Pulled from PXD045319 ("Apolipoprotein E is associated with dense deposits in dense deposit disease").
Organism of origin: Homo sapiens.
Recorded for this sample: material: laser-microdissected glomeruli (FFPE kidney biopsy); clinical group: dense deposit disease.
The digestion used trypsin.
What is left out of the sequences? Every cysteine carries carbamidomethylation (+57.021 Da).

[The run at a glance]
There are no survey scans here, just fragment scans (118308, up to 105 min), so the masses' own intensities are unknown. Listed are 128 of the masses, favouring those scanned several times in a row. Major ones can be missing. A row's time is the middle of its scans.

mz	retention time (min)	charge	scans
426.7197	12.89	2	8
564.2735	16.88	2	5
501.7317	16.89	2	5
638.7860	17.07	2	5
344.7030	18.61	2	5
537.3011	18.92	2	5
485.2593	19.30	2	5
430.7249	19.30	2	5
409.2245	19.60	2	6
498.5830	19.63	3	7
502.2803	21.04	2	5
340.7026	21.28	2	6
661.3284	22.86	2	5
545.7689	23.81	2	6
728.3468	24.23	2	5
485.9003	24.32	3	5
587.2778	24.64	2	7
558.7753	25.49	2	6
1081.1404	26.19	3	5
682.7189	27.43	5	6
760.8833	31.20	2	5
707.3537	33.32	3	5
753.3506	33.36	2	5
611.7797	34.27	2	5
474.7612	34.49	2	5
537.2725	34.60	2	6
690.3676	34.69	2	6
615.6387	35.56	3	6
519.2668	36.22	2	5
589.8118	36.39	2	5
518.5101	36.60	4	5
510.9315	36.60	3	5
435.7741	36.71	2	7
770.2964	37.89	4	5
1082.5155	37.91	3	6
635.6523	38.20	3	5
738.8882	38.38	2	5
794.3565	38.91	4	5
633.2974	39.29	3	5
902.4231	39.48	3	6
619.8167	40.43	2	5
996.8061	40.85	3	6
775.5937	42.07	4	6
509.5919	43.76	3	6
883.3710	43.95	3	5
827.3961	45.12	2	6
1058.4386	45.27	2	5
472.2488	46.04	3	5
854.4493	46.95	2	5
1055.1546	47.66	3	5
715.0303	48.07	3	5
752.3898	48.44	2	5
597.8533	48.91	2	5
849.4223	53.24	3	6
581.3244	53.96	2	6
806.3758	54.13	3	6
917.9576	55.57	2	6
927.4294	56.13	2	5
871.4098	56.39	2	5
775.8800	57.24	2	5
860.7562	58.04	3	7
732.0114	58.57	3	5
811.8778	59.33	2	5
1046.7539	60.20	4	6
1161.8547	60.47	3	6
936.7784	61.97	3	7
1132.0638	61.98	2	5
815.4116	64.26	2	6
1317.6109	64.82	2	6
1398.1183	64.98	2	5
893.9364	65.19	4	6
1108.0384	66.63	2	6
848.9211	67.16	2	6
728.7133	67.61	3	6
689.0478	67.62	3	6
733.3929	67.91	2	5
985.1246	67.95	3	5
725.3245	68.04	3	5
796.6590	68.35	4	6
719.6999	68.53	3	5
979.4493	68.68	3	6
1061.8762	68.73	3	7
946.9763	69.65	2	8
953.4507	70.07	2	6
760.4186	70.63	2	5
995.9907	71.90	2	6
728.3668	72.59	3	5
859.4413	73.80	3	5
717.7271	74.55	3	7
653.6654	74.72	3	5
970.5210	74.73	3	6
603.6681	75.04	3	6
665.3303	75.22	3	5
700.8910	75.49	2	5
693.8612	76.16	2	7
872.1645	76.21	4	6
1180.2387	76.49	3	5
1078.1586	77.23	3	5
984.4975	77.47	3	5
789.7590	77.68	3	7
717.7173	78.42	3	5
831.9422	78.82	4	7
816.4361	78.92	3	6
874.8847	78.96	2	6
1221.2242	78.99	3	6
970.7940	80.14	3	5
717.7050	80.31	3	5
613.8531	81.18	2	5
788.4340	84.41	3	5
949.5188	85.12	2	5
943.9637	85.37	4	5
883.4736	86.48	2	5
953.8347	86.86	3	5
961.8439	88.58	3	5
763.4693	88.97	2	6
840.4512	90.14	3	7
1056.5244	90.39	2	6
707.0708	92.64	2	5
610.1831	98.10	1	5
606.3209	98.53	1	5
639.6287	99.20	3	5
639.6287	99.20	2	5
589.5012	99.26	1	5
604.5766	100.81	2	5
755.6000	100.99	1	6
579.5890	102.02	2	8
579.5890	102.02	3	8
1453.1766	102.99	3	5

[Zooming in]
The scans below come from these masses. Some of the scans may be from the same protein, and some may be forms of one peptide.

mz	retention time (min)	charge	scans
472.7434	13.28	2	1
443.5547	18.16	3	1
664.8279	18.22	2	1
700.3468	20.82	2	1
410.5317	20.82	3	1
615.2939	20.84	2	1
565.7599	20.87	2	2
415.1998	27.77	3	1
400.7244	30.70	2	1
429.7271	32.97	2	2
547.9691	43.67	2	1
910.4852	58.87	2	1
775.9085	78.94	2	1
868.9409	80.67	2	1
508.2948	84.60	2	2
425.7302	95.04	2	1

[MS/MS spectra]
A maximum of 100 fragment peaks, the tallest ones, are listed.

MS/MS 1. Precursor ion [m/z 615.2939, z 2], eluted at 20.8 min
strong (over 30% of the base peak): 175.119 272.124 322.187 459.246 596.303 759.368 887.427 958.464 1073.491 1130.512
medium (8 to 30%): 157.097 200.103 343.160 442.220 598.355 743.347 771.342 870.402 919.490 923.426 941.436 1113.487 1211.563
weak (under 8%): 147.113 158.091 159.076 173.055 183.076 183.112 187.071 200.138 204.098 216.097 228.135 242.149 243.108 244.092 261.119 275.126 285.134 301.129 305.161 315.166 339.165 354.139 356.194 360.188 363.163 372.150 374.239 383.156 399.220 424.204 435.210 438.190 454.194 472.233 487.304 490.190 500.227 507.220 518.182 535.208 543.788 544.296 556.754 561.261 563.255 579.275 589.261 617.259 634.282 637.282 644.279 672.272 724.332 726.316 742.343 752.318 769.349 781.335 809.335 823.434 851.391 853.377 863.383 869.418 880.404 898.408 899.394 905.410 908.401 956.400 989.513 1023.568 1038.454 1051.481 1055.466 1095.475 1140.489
Potential peptides:
- VGDAQYHHFR (prob. 99%)
Protein: Galectin-7 (LGALS7, P47929)
Explained peaks: 759.368 = y5, 1130.512 = y9, 596.303 = y4, 958.464 = y7, 459.246 = y3, 887.427 = y6, 272.124 = b3, 1073.491 = y8, 322.187 = y2, 175.119 = y1, 870.402 = y6-NH3, 1113.487 = y9-NH3, 941.436 = y7-NH3, 343.160 = b4, 200.103 = int(AQ), 771.342 = b7, 157.097 = b2, 743.347 = a7, 442.220 = y3-NH3, 1055.466 = b9, 315.166 = a4, 244.092 = int(GDA), 908.401 = b8, 880.404 = a8, 372.150 = int(GDAQ), 579.275 = y4-NH3, 159.076 = int(DA-CO), 187.071 = int(DA), 454.194 = b5-NH3, 742.343 = y5-NH3, 275.126 = int(HH), 634.282 = b6, 438.190 = int(YHH), 301.129 = int(YH), 556.754 = y9-H2O++, 305.161 = y2-NH3, 363.163 = int(AQY), 285.134 = int(HF), 158.091 = y1-NH3, 617.259 = b6-NH3, 500.227 = int(AQYH), 173.055 = int(GD)

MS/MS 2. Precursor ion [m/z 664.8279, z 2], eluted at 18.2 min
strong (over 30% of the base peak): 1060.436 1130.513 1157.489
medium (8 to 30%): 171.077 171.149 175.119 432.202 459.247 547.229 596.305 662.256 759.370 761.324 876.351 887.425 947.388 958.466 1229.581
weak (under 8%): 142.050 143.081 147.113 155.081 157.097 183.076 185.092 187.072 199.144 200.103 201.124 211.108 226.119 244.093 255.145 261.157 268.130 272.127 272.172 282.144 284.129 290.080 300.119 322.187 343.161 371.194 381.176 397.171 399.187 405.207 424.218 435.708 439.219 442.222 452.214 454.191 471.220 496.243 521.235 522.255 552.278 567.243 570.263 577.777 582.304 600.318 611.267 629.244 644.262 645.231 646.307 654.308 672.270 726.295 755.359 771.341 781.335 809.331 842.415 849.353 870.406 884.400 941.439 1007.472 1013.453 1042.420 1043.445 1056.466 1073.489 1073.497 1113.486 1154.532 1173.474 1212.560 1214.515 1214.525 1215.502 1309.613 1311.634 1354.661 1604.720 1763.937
Relative to scan 1, the neutral mass is about 99.07 Da heavier. The peaks in common include that scan's y2, y3, y4, y5, y6, y7, y8 and y9. Shifted by that mass: scan 1's b3 to 371.194 (b4 here), b7 to 870.406 (b8 here), b8 to 1007.472 (b9 here), b9 to 1154.532 (b10 here).
Potential peptides:
- VVGDAQYHHFR (prob. 99%)
Protein: Galectin-7 (LGALS7, P47929)
Explained peaks: 1130.513 = y9, 171.149 = a2, 958.466 = y7, 1229.581 = y10, 759.370 = y5, 596.305 = y4, 459.247 = y3, 175.119 = y1, 887.425 = y6, 1113.486 = y9-NH3, 199.144 = b2, 322.187 = y2, 1073.489 = y8, 870.406 = b8, 371.194 = b4, 343.161 = int(VGDA), 424.218 = b5-H2O, 1154.532 = b10, 471.220 = y7-NH3++, 941.439 = y7-NH3, 244.093 = int(GDA), 842.415 = a8, 1212.560 = y10-NH3, 1007.472 = b9, 1056.466 = y8-NH3, 435.708 = b8++, 552.278 = b6-H2O, 577.777 = b10++

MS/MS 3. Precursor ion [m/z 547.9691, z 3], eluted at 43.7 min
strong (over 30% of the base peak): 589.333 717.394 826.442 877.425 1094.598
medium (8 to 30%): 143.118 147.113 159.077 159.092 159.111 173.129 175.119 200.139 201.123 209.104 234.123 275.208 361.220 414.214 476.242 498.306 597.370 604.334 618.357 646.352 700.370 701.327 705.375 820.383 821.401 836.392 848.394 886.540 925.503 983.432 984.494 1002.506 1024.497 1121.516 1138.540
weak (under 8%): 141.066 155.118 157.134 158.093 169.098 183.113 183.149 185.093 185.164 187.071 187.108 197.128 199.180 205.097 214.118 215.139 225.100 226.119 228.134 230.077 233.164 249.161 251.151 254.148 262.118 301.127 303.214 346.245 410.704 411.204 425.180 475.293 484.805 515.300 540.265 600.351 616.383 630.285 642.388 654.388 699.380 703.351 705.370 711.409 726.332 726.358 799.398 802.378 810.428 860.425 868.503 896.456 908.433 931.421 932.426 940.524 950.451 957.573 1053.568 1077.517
Potential peptides:
- RLVEVGGDVQLDSVR (prob. 99%)
Protein: Galectin-7 (LGALS7, P47929)
Explained peaks: 826.442 = b8, 717.394 = y6, 589.333 = y5, 175.119 = y1, 476.242 = y4, 498.306 = b4, 361.220 = y3, 597.370 = b5, 700.370 = y6-NH3, 925.503 = b9, 214.118 = int(VGG), 1053.568 = b10, 711.409 = b7, 230.077 = int(GGD), 158.093 = y1-NH3, 654.388 = b6, 699.380 = y6-H2O

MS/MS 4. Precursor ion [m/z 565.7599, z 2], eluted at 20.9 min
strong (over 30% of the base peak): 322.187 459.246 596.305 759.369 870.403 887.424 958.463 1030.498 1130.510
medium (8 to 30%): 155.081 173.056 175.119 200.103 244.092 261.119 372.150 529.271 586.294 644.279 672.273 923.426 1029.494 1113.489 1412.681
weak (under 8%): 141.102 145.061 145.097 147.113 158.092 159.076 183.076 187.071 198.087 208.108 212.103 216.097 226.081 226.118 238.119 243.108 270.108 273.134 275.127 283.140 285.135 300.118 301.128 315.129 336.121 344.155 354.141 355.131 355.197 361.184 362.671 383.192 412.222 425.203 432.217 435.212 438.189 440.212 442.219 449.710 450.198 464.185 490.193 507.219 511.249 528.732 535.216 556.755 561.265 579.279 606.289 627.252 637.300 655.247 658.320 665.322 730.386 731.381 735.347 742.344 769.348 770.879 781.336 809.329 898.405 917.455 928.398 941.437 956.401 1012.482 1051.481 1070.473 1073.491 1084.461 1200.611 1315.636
Compared with scan 1, the neutral mass is about 99.07 Da lighter. Shared peaks include that scan's y1, y2, y3, y4, y5, y6, y7 and y8. Moved by the same mass: that scan's b3 to 173.056 (b2 here), b4 to 244.092 (b3 here), b6 to 535.216 (b5 here), b7 to 672.273 (b6 here), b8 to 809.329 (b7 here).
Potential peptides:
- GDAQYHHFR (prob. 99%)
Protein: Galectin-7 (LGALS7, P47929)
Explained peaks: 759.369 = y5, 596.305 = y4, 1130.510 = precursor, 459.246 = y3, 958.463 = y7, 870.403 = y6-NH3, 322.187 = y2, 887.424 = y6, 175.119 = y1, 200.103 = int(AQ), 244.092 = b3, 644.279 = a6, 672.273 = b6, 173.056 = b2, 372.150 = b4, 809.329 = b7, 1073.491 = y8, 442.219 = y3-NH3, 781.336 = a7, 579.279 = y4-NH3, 941.437 = y7-NH3, 742.344 = y5-NH3, 301.128 = int(YH), 145.061 = a2, 556.755 = precursor-H2O++, 354.141 = b4-H2O, 956.401 = b8, 535.216 = b5, 275.127 = int(HH), 285.135 = int(HF), 438.189 = int(YHH), 344.155 = a4, 216.097 = a3, 187.071 = int(DA), 315.129 = int(DAQ), 507.219 = a5, 273.134 = int(YH-CO), 226.081 = b3-H2O, 158.092 = y1-NH3, 528.732 = y8-NH3++, 159.076 = int(DA-CO), 655.247 = b6-NH3

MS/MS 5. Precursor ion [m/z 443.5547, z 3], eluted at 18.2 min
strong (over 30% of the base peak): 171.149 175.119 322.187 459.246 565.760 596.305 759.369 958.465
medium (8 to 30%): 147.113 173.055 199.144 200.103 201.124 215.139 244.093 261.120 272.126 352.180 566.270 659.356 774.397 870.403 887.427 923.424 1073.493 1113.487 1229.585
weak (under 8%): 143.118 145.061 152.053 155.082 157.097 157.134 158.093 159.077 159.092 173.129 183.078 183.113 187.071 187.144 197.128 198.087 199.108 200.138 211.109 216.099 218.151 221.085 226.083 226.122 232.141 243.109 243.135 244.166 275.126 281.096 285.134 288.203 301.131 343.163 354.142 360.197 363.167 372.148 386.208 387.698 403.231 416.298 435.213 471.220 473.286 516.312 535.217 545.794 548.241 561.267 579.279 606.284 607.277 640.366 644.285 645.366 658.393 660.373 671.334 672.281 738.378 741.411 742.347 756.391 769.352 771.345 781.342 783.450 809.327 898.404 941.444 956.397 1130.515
Same neutral mass as scan 2, in a different charge state and at about the same time. The peaks in common include scan 2's y3, y4, y5, y6, y7, y8, y9 and y10.
Potential peptides:
- VVGDAQYHHFR (prob. 99%)
Protein: Galectin-7 (LGALS7, P47929)
Explained peaks: 171.149 = a2, 759.369 = y5, 596.305 = y4, 459.246 = y3, 958.465 = y7, 565.760 = y9++, 322.187 = y2, 175.119 = y1, 870.403 = b8, 887.427 = y6, 244.093 = int(GDA), 199.144 = b2, 200.103 = int(AQ), 1113.487 = y9-NH3, 272.126 = int(VGD), 1229.585 = y10, 1073.493 = y8, 173.055 = int(GD), 187.071 = int(DA), 742.347 = y5-NH3, 1130.515 = y9, 301.131 = int(YH), 471.220 = y7-NH3++, 579.279 = y4-NH3, 145.061 = int(GD-CO), 275.126 = int(HH), 941.444 = y7-NH3, 158.093 = y1-NH3, 285.134 = int(HF), 159.077 = int(DA-CO), 343.163 = int(VGDA), 157.097 = int(VG), 363.167 = int(AQY), 606.284 = y10-H2O++

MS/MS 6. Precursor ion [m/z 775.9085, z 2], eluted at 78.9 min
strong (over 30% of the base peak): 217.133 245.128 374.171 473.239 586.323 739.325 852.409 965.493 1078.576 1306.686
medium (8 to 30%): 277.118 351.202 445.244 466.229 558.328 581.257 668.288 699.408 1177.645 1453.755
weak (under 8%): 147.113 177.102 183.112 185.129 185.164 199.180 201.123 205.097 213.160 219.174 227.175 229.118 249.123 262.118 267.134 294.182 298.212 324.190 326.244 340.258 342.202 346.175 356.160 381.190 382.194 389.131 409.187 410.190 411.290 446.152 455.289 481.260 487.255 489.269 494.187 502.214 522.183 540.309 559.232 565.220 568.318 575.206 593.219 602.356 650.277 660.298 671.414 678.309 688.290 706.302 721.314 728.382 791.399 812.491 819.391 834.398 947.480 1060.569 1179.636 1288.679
Potential peptides:
- PFEVLIIASDDGFK (prob. 99%)
Protein: Galectin-7 (LGALS7, P47929)
Explained peaks: 374.171 = b3, 852.409 = y8, 965.493 = y9, 1078.576 = y10, 217.133 = a2, 739.325 = y7, 473.239 = b4, 245.128 = b2, 1306.686 = y12, 586.323 = b5, 668.288 = y6, 1177.645 = y11, 351.202 = y3, 466.229 = y4, 445.244 = a4, 1453.755 = y13, 558.328 = a5, 699.408 = b6, 277.118 = int(FE), 581.257 = y5, 147.113 = y1, 342.202 = int(EVL), 1288.679 = y12-H2O, 346.175 = a3, 721.314 = y7-H2O, 294.182 = y2, 227.175 = int(LI), 834.398 = y8-H2O, 201.123 = int(EV-CO), 229.118 = int(EV), 455.289 = int(EVLI), 489.269 = int(FEVL), 199.180 = int(LI-CO), 326.244 = int(VLI), 650.277 = y6-H2O, 947.480 = y9-H2O, 1060.569 = y10-H2O, 671.414 = a6, 213.160 = int(VL), 249.123 = int(FE-CO), 177.102 = int(GF-CO), 340.258 = int(LII), 568.318 = b5-H2O, 389.131 = int(ASDD), 205.097 = int(GF), 356.160 = b3-H2O, 812.491 = b7, 324.190 = int(EVL-H2O), 185.164 = int(VL-CO), 185.129 = int(IA), 298.212 = int(IIA)

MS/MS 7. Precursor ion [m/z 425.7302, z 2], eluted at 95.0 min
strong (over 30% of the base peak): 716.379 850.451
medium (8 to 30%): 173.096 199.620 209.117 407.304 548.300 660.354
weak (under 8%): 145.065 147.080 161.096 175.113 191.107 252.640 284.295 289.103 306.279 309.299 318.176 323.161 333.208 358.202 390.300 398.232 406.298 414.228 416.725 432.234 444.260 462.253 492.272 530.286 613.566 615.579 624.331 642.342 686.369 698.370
Potential peptides: no peptide assigned

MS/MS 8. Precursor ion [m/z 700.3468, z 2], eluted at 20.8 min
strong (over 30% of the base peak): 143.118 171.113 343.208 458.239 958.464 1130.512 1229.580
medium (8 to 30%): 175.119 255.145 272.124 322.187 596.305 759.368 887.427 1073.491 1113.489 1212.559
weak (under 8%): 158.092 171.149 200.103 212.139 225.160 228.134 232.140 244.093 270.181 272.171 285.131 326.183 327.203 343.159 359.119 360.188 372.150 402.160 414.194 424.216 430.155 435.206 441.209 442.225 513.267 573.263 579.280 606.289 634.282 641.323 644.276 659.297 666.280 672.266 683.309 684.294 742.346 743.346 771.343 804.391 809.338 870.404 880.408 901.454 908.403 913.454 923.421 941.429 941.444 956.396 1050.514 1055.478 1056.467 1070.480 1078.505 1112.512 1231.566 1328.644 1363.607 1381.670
Against scan 5, this peptide measures about 71.04 Da heavier. Shared peaks include scan 5's y2, y4, y5, y6, y7, y8, y9 and y10. Moved by the same mass: scan 5's b2 to 270.181 (b3 here), b8 to 941.444 (b9 here).
Potential peptides:
- AVVGDAQYHHFR (prob. 99%)
Protein: Galectin-7 (LGALS7, P47929)
Explained peaks: 1130.512 = y9, 1229.580 = y10, 143.118 = a2, 958.464 = y7, 171.113 = b2, 759.368 = y5, 596.305 = y4, 1073.491 = y8, 887.427 = y6, 175.119 = y1, 322.187 = y2, 1113.489 = y9-NH3, 1212.559 = y10-NH3, 272.124 = int(VGD), 941.444 = b9, 1328.644 = y11, 442.225 = b5, 1056.467 = y8-NH3, 870.404 = y6-NH3, 270.181 = b3, 606.289 = y10-H2O++, 913.454 = a9, 343.159 = int(VGDA), 641.323 = b7, 1050.514 = a10, 200.103 = int(AQ), 1078.505 = b10, 579.280 = y4-NH3, 244.093 = int(GDA), 513.267 = b6, 158.092 = y1-NH3, 804.391 = b8, 1055.478 = y8-H2O, 372.150 = int(GDAQ), 424.216 = b5-H2O, 742.346 = y5-NH3, 327.203 = b4

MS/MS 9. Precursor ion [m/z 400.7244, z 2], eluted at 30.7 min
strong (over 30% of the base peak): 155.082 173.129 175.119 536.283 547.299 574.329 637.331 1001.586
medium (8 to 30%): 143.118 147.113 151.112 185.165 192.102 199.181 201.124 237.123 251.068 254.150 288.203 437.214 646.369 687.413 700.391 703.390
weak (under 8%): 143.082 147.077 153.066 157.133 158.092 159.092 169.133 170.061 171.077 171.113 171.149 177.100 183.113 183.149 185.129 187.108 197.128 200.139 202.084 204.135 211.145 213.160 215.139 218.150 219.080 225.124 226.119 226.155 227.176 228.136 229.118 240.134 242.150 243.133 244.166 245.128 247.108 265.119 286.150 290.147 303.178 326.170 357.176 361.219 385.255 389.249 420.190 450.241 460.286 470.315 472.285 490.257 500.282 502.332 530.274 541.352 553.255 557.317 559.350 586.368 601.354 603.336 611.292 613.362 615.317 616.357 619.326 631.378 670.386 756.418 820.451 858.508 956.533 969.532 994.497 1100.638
Potential peptides:
- PGVPFQR (prob. 99%)
Protein: Galectin-7 (LGALS7, P47929)
Explained peaks: 547.299 = y4, 155.082 = b2, 175.119 = y1, 703.390 = y6, 646.369 = y5, 254.150 = b3, 530.274 = y4-NH3, 226.155 = a3, 158.092 = y1-NH3, 286.150 = y2-NH3, 450.241 = y3, 303.178 = y2

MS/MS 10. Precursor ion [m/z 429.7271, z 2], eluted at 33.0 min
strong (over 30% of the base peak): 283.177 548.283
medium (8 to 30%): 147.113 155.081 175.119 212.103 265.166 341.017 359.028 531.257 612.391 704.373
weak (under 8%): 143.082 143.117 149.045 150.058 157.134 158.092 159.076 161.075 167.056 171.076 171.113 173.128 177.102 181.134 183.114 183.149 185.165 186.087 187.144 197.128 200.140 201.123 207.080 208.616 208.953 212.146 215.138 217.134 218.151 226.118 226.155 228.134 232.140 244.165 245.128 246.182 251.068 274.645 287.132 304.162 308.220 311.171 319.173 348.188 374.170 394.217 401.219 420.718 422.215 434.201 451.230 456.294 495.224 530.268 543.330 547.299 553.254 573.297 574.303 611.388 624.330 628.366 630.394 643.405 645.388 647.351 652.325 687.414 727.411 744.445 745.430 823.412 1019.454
Potential peptides:
- GPGVPFQ[+0.9840]R (prob. 99%)
Protein: Galectin-7 (LGALS7, P47929)
Explained peaks: 548.283 = y4, 283.177 = a4, 212.103 = b3, 704.373 = y6, 175.119 = y1, 155.081 = b2, 531.257 = y4-NH3, 311.171 = b4, 647.351 = y5, 274.645 = y4++, 217.134 = int(PF-CO), 158.092 = y1-NH3, 245.128 = int(PF), 451.230 = y3, 287.132 = y2-NH3, 197.128 = int(VP), 374.170 = int(PFQ[+0.9840]), 420.718 = precursor-H2O++, 304.162 = y2, 434.201 = y3-NH3, 401.219 = y7++

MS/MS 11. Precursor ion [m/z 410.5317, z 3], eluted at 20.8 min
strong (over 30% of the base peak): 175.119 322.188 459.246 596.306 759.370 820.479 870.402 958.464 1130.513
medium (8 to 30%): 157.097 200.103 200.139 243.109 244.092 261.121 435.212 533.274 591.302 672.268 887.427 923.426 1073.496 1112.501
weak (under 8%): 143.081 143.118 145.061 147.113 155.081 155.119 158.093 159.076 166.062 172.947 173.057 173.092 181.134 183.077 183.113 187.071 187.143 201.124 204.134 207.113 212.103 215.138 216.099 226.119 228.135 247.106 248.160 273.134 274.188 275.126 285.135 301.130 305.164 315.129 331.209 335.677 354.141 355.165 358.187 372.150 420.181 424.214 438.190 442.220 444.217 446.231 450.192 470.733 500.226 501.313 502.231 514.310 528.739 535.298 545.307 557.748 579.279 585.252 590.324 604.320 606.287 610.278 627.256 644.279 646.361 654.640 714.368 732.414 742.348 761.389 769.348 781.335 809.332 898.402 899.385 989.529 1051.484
The same neutral mass as scan 1, at another charge and at about the same time. Recurring here: scan 1's y2, y3, y4, y5, y6, y7, y8 and y9.
Potential peptides:
- VGDAQYHHFR (prob. 99%)
Protein: Galectin-7 (LGALS7, P47929)
Explained peaks: 596.306 = y4, 759.370 = y5, 459.246 = y3, 1130.513 = y9, 958.464 = y7, 175.119 = y1, 870.402 = y6-NH3, 322.188 = y2, 887.427 = y6, 200.103 = int(AQ), 1073.496 = y8, 1112.501 = y9-H2O, 244.092 = int(GDA), 157.097 = b2, 301.130 = int(YH), 438.190 = int(YHH), 173.057 = int(GD), 442.220 = y3-NH3, 275.126 = int(HH), 159.076 = int(DA-CO), 158.093 = y1-NH3, 285.135 = int(HF), 372.150 = int(GDAQ), 187.071 = int(DA), 273.134 = int(YH-CO), 444.217 = y6++, 315.129 = int(DAQ), 145.061 = int(GD-CO), 579.279 = y4-NH3, 305.164 = y2-NH3, 742.348 = y5-NH3, 528.739 = y8-NH3++, 500.226 = int(AQYH)

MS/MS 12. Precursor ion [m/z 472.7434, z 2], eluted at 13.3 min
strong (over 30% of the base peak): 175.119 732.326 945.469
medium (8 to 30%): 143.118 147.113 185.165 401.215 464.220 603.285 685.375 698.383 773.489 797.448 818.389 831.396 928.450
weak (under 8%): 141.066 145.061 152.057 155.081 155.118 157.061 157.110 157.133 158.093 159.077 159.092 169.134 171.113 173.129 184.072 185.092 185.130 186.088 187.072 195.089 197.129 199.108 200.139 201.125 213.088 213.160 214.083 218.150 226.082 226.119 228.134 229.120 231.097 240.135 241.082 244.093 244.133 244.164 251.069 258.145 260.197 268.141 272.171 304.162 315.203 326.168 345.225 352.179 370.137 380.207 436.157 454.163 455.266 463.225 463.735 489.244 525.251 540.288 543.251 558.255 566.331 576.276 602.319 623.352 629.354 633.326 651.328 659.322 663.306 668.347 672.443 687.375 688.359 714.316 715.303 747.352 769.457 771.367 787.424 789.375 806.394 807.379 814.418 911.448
Potential peptides:
- IVENGQER (prob. 99%)
Protein: DnaJ homolog subfamily B member 6 (DNAJB6, O75190) (or a close relative)
Explained peaks: 732.326 = y6, 175.119 = y1, 185.165 = a2, 831.396 = y7, 603.285 = y5, 213.160 = b2, 158.093 = y1-NH3, 463.735 = precursor-H2O++, 714.316 = y6-H2O, 715.303 = y6-NH3, 489.244 = y4, 304.162 = y2, 157.110 = y1-H2O

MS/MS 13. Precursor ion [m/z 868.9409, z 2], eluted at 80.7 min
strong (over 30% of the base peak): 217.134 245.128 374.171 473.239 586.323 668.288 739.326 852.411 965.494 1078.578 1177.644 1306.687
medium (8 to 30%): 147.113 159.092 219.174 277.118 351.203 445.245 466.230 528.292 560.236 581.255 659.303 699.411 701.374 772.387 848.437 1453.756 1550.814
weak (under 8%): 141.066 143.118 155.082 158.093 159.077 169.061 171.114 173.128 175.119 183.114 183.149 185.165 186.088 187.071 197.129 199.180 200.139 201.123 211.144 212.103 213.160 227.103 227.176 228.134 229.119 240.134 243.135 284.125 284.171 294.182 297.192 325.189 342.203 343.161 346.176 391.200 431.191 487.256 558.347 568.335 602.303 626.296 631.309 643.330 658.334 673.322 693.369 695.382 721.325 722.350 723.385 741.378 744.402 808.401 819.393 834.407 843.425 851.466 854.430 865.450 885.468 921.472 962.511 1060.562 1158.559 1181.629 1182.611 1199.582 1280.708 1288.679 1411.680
Against scan 6, the neutral mass is about 186.06 Da heavier. Recurring here: scan 6's y6, y7, y8, y9, y10, y11, y12 and y13. Moved by the same mass: scan 6's b2 to 431.191 (b4 here), b3 to 560.236 (b5 here), b4 to 659.303 (b6 here), b5 to 772.387 (b7 here), b6 to 885.468 (b8 here).
Potential peptides:
- GQ[+0.9840]PFEVLIIASDDGFK (prob. 98%)
Protein: Galectin-7 (LGALS7, P47929)
Explained peaks: 1078.578 = y10, 965.494 = y9, 852.411 = y8, 374.171 = int(Q[+0.9840]PF), 739.326 = y7, 473.239 = int(PFEV), 1177.644 = y11, 217.134 = int(PF-CO), 1306.687 = y12, 245.128 = int(PF), 668.288 = y6, 586.323 = int(PFEVL), 351.203 = y3, 699.411 = int(PFEVLI), 466.230 = y4, 1453.756 = y13, 560.236 = b5, 147.113 = y1, 581.255 = y5, 659.303 = b6, 772.387 = b7, 1550.814 = y14, 277.118 = int(FE), 284.125 = b3, 159.077 = a2, 227.176 = int(LI), 201.123 = int(EV-CO), 169.061 = b2-H2O, 187.071 = b2, 1288.679 = y12-H2O, 342.203 = int(EVL), 229.119 = int(EV), 631.309 = a6, 1060.562 = y10-H2O, 199.180 = int(LI-CO), 294.182 = y2, 834.407 = y8-H2O, 213.160 = int(VL), 885.468 = b8, 185.165 = int(VL-CO), 227.103 = int(Q[+0.9840]P), 431.191 = b4

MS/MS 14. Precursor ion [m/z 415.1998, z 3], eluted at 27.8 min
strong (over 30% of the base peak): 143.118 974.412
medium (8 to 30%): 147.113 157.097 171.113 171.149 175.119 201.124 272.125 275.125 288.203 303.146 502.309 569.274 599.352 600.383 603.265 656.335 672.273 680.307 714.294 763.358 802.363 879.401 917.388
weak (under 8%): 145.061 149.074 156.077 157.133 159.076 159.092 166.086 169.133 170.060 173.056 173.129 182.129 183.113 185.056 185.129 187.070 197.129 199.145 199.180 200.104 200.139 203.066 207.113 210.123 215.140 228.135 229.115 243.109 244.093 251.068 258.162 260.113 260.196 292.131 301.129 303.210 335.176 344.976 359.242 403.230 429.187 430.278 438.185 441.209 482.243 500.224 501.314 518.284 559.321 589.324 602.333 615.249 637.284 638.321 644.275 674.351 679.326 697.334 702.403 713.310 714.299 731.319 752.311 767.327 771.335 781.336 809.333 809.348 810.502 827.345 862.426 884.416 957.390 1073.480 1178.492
Compared with scan 8, this peptide measures about 156.10 Da lighter. The peaks in common include scan 8's b2. Shifted by that mass: scan 8's y2 to 166.086 (y1 here), y5 to 603.265 (y4 here), y6 to 731.319 (y5 here), y7 to 802.363 (y6 here), y8 to 917.388 (y7 here).
Potential peptides:
- AVVGDAQYHHF (prob. 99%)
Protein: Galectin-7 (LGALS7, P47929)
Explained peaks: 143.118 = a2, 974.412 = y8, 303.146 = y2, 171.113 = b2, 802.363 = y6, 603.265 = y4, 272.125 = int(VGD), 917.388 = y7, 731.319 = y5, 714.299 = y5-NH3, 1073.480 = y9, 957.390 = y8-NH3, 244.093 = int(GDA), 166.086 = y1, 429.187 = int(QYH), 500.224 = int(AQYH)

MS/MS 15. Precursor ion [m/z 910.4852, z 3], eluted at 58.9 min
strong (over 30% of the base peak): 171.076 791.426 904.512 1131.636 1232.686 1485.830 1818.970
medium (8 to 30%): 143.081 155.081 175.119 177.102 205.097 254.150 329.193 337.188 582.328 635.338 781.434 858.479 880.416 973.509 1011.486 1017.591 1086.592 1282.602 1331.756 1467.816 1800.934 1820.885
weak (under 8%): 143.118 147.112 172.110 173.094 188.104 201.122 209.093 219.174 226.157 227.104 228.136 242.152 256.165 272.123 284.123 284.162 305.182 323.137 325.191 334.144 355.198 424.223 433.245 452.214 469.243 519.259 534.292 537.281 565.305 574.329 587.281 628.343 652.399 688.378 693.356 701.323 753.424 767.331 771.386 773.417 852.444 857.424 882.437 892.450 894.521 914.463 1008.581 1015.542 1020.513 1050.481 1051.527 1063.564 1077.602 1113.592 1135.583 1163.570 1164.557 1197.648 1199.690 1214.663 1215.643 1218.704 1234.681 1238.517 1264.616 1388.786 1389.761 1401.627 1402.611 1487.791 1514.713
Potential peptides: no reliable match

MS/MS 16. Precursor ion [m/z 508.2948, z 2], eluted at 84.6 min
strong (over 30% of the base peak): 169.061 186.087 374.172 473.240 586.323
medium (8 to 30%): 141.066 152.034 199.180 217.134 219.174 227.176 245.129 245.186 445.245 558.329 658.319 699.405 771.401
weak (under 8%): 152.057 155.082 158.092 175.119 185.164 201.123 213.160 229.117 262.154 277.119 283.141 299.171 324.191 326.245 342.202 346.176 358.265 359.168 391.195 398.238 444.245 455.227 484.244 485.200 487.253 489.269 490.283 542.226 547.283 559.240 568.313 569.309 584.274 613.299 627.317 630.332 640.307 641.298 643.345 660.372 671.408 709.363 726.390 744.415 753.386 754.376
Potential peptides:
- GQPFEVLII (prob. 98%)
Protein: Galectin-7 (LGALS7, P47929)
Explained peaks: 374.172 = int(PFE), 473.240 = int(PFEV), 586.323 = int(PFEVL), 186.087 = b2, 169.061 = b2-NH3, 245.186 = y2, 658.319 = b6, 771.401 = b7, 227.176 = y2-H2O, 699.405 = int(PFEVLI), 342.202 = int(EVL), 641.298 = b6-NH3, 754.376 = b7-NH3, 158.092 = a2, 489.269 = int(FEVL), 753.386 = b7-H2O, 542.226 = b5-NH3, 324.191 = int(EVL-H2O), 640.307 = b6-H2O, 326.245 = int(VLI), 283.141 = b3

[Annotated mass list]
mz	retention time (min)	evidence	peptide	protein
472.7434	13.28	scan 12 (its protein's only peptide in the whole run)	IVENGQER	DNAJB6 (or a close relative) (rests on one peptide)
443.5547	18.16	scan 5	VVGDAQYHHFR	LGALS7
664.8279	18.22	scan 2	VVGDAQYHHFR	LGALS7
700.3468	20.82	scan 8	AVVGDAQYHHFR	LGALS7
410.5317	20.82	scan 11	VGDAQYHHFR	LGALS7
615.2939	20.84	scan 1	VGDAQYHHFR	LGALS7
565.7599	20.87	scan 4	GDAQYHHFR	LGALS7
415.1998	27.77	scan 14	AVVGDAQYHHF	LGALS7
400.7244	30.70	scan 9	PGVPFQR	LGALS7
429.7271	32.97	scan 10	GPGVPFQ[+0.9840]R	LGALS7
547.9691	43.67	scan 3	RLVEVGGDVQLDSVR	LGALS7
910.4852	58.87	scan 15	unassigned	-
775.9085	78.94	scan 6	PFEVLIIASDDGFK	LGALS7
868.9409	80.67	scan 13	GQ[+0.9840]PFEVLIIASDDGFK	LGALS7
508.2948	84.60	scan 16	GQPFEVLII	LGALS7
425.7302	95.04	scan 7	unassigned	-

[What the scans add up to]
- Scans 1, 2, 3, 4, 5, 6, 8, 9, 10, 11, 13, 14 and 16: 11 peptides of Galectin-7 (LGALS7, P47929). These scans cover residues 76-111 and 120-134 of its 136 residues.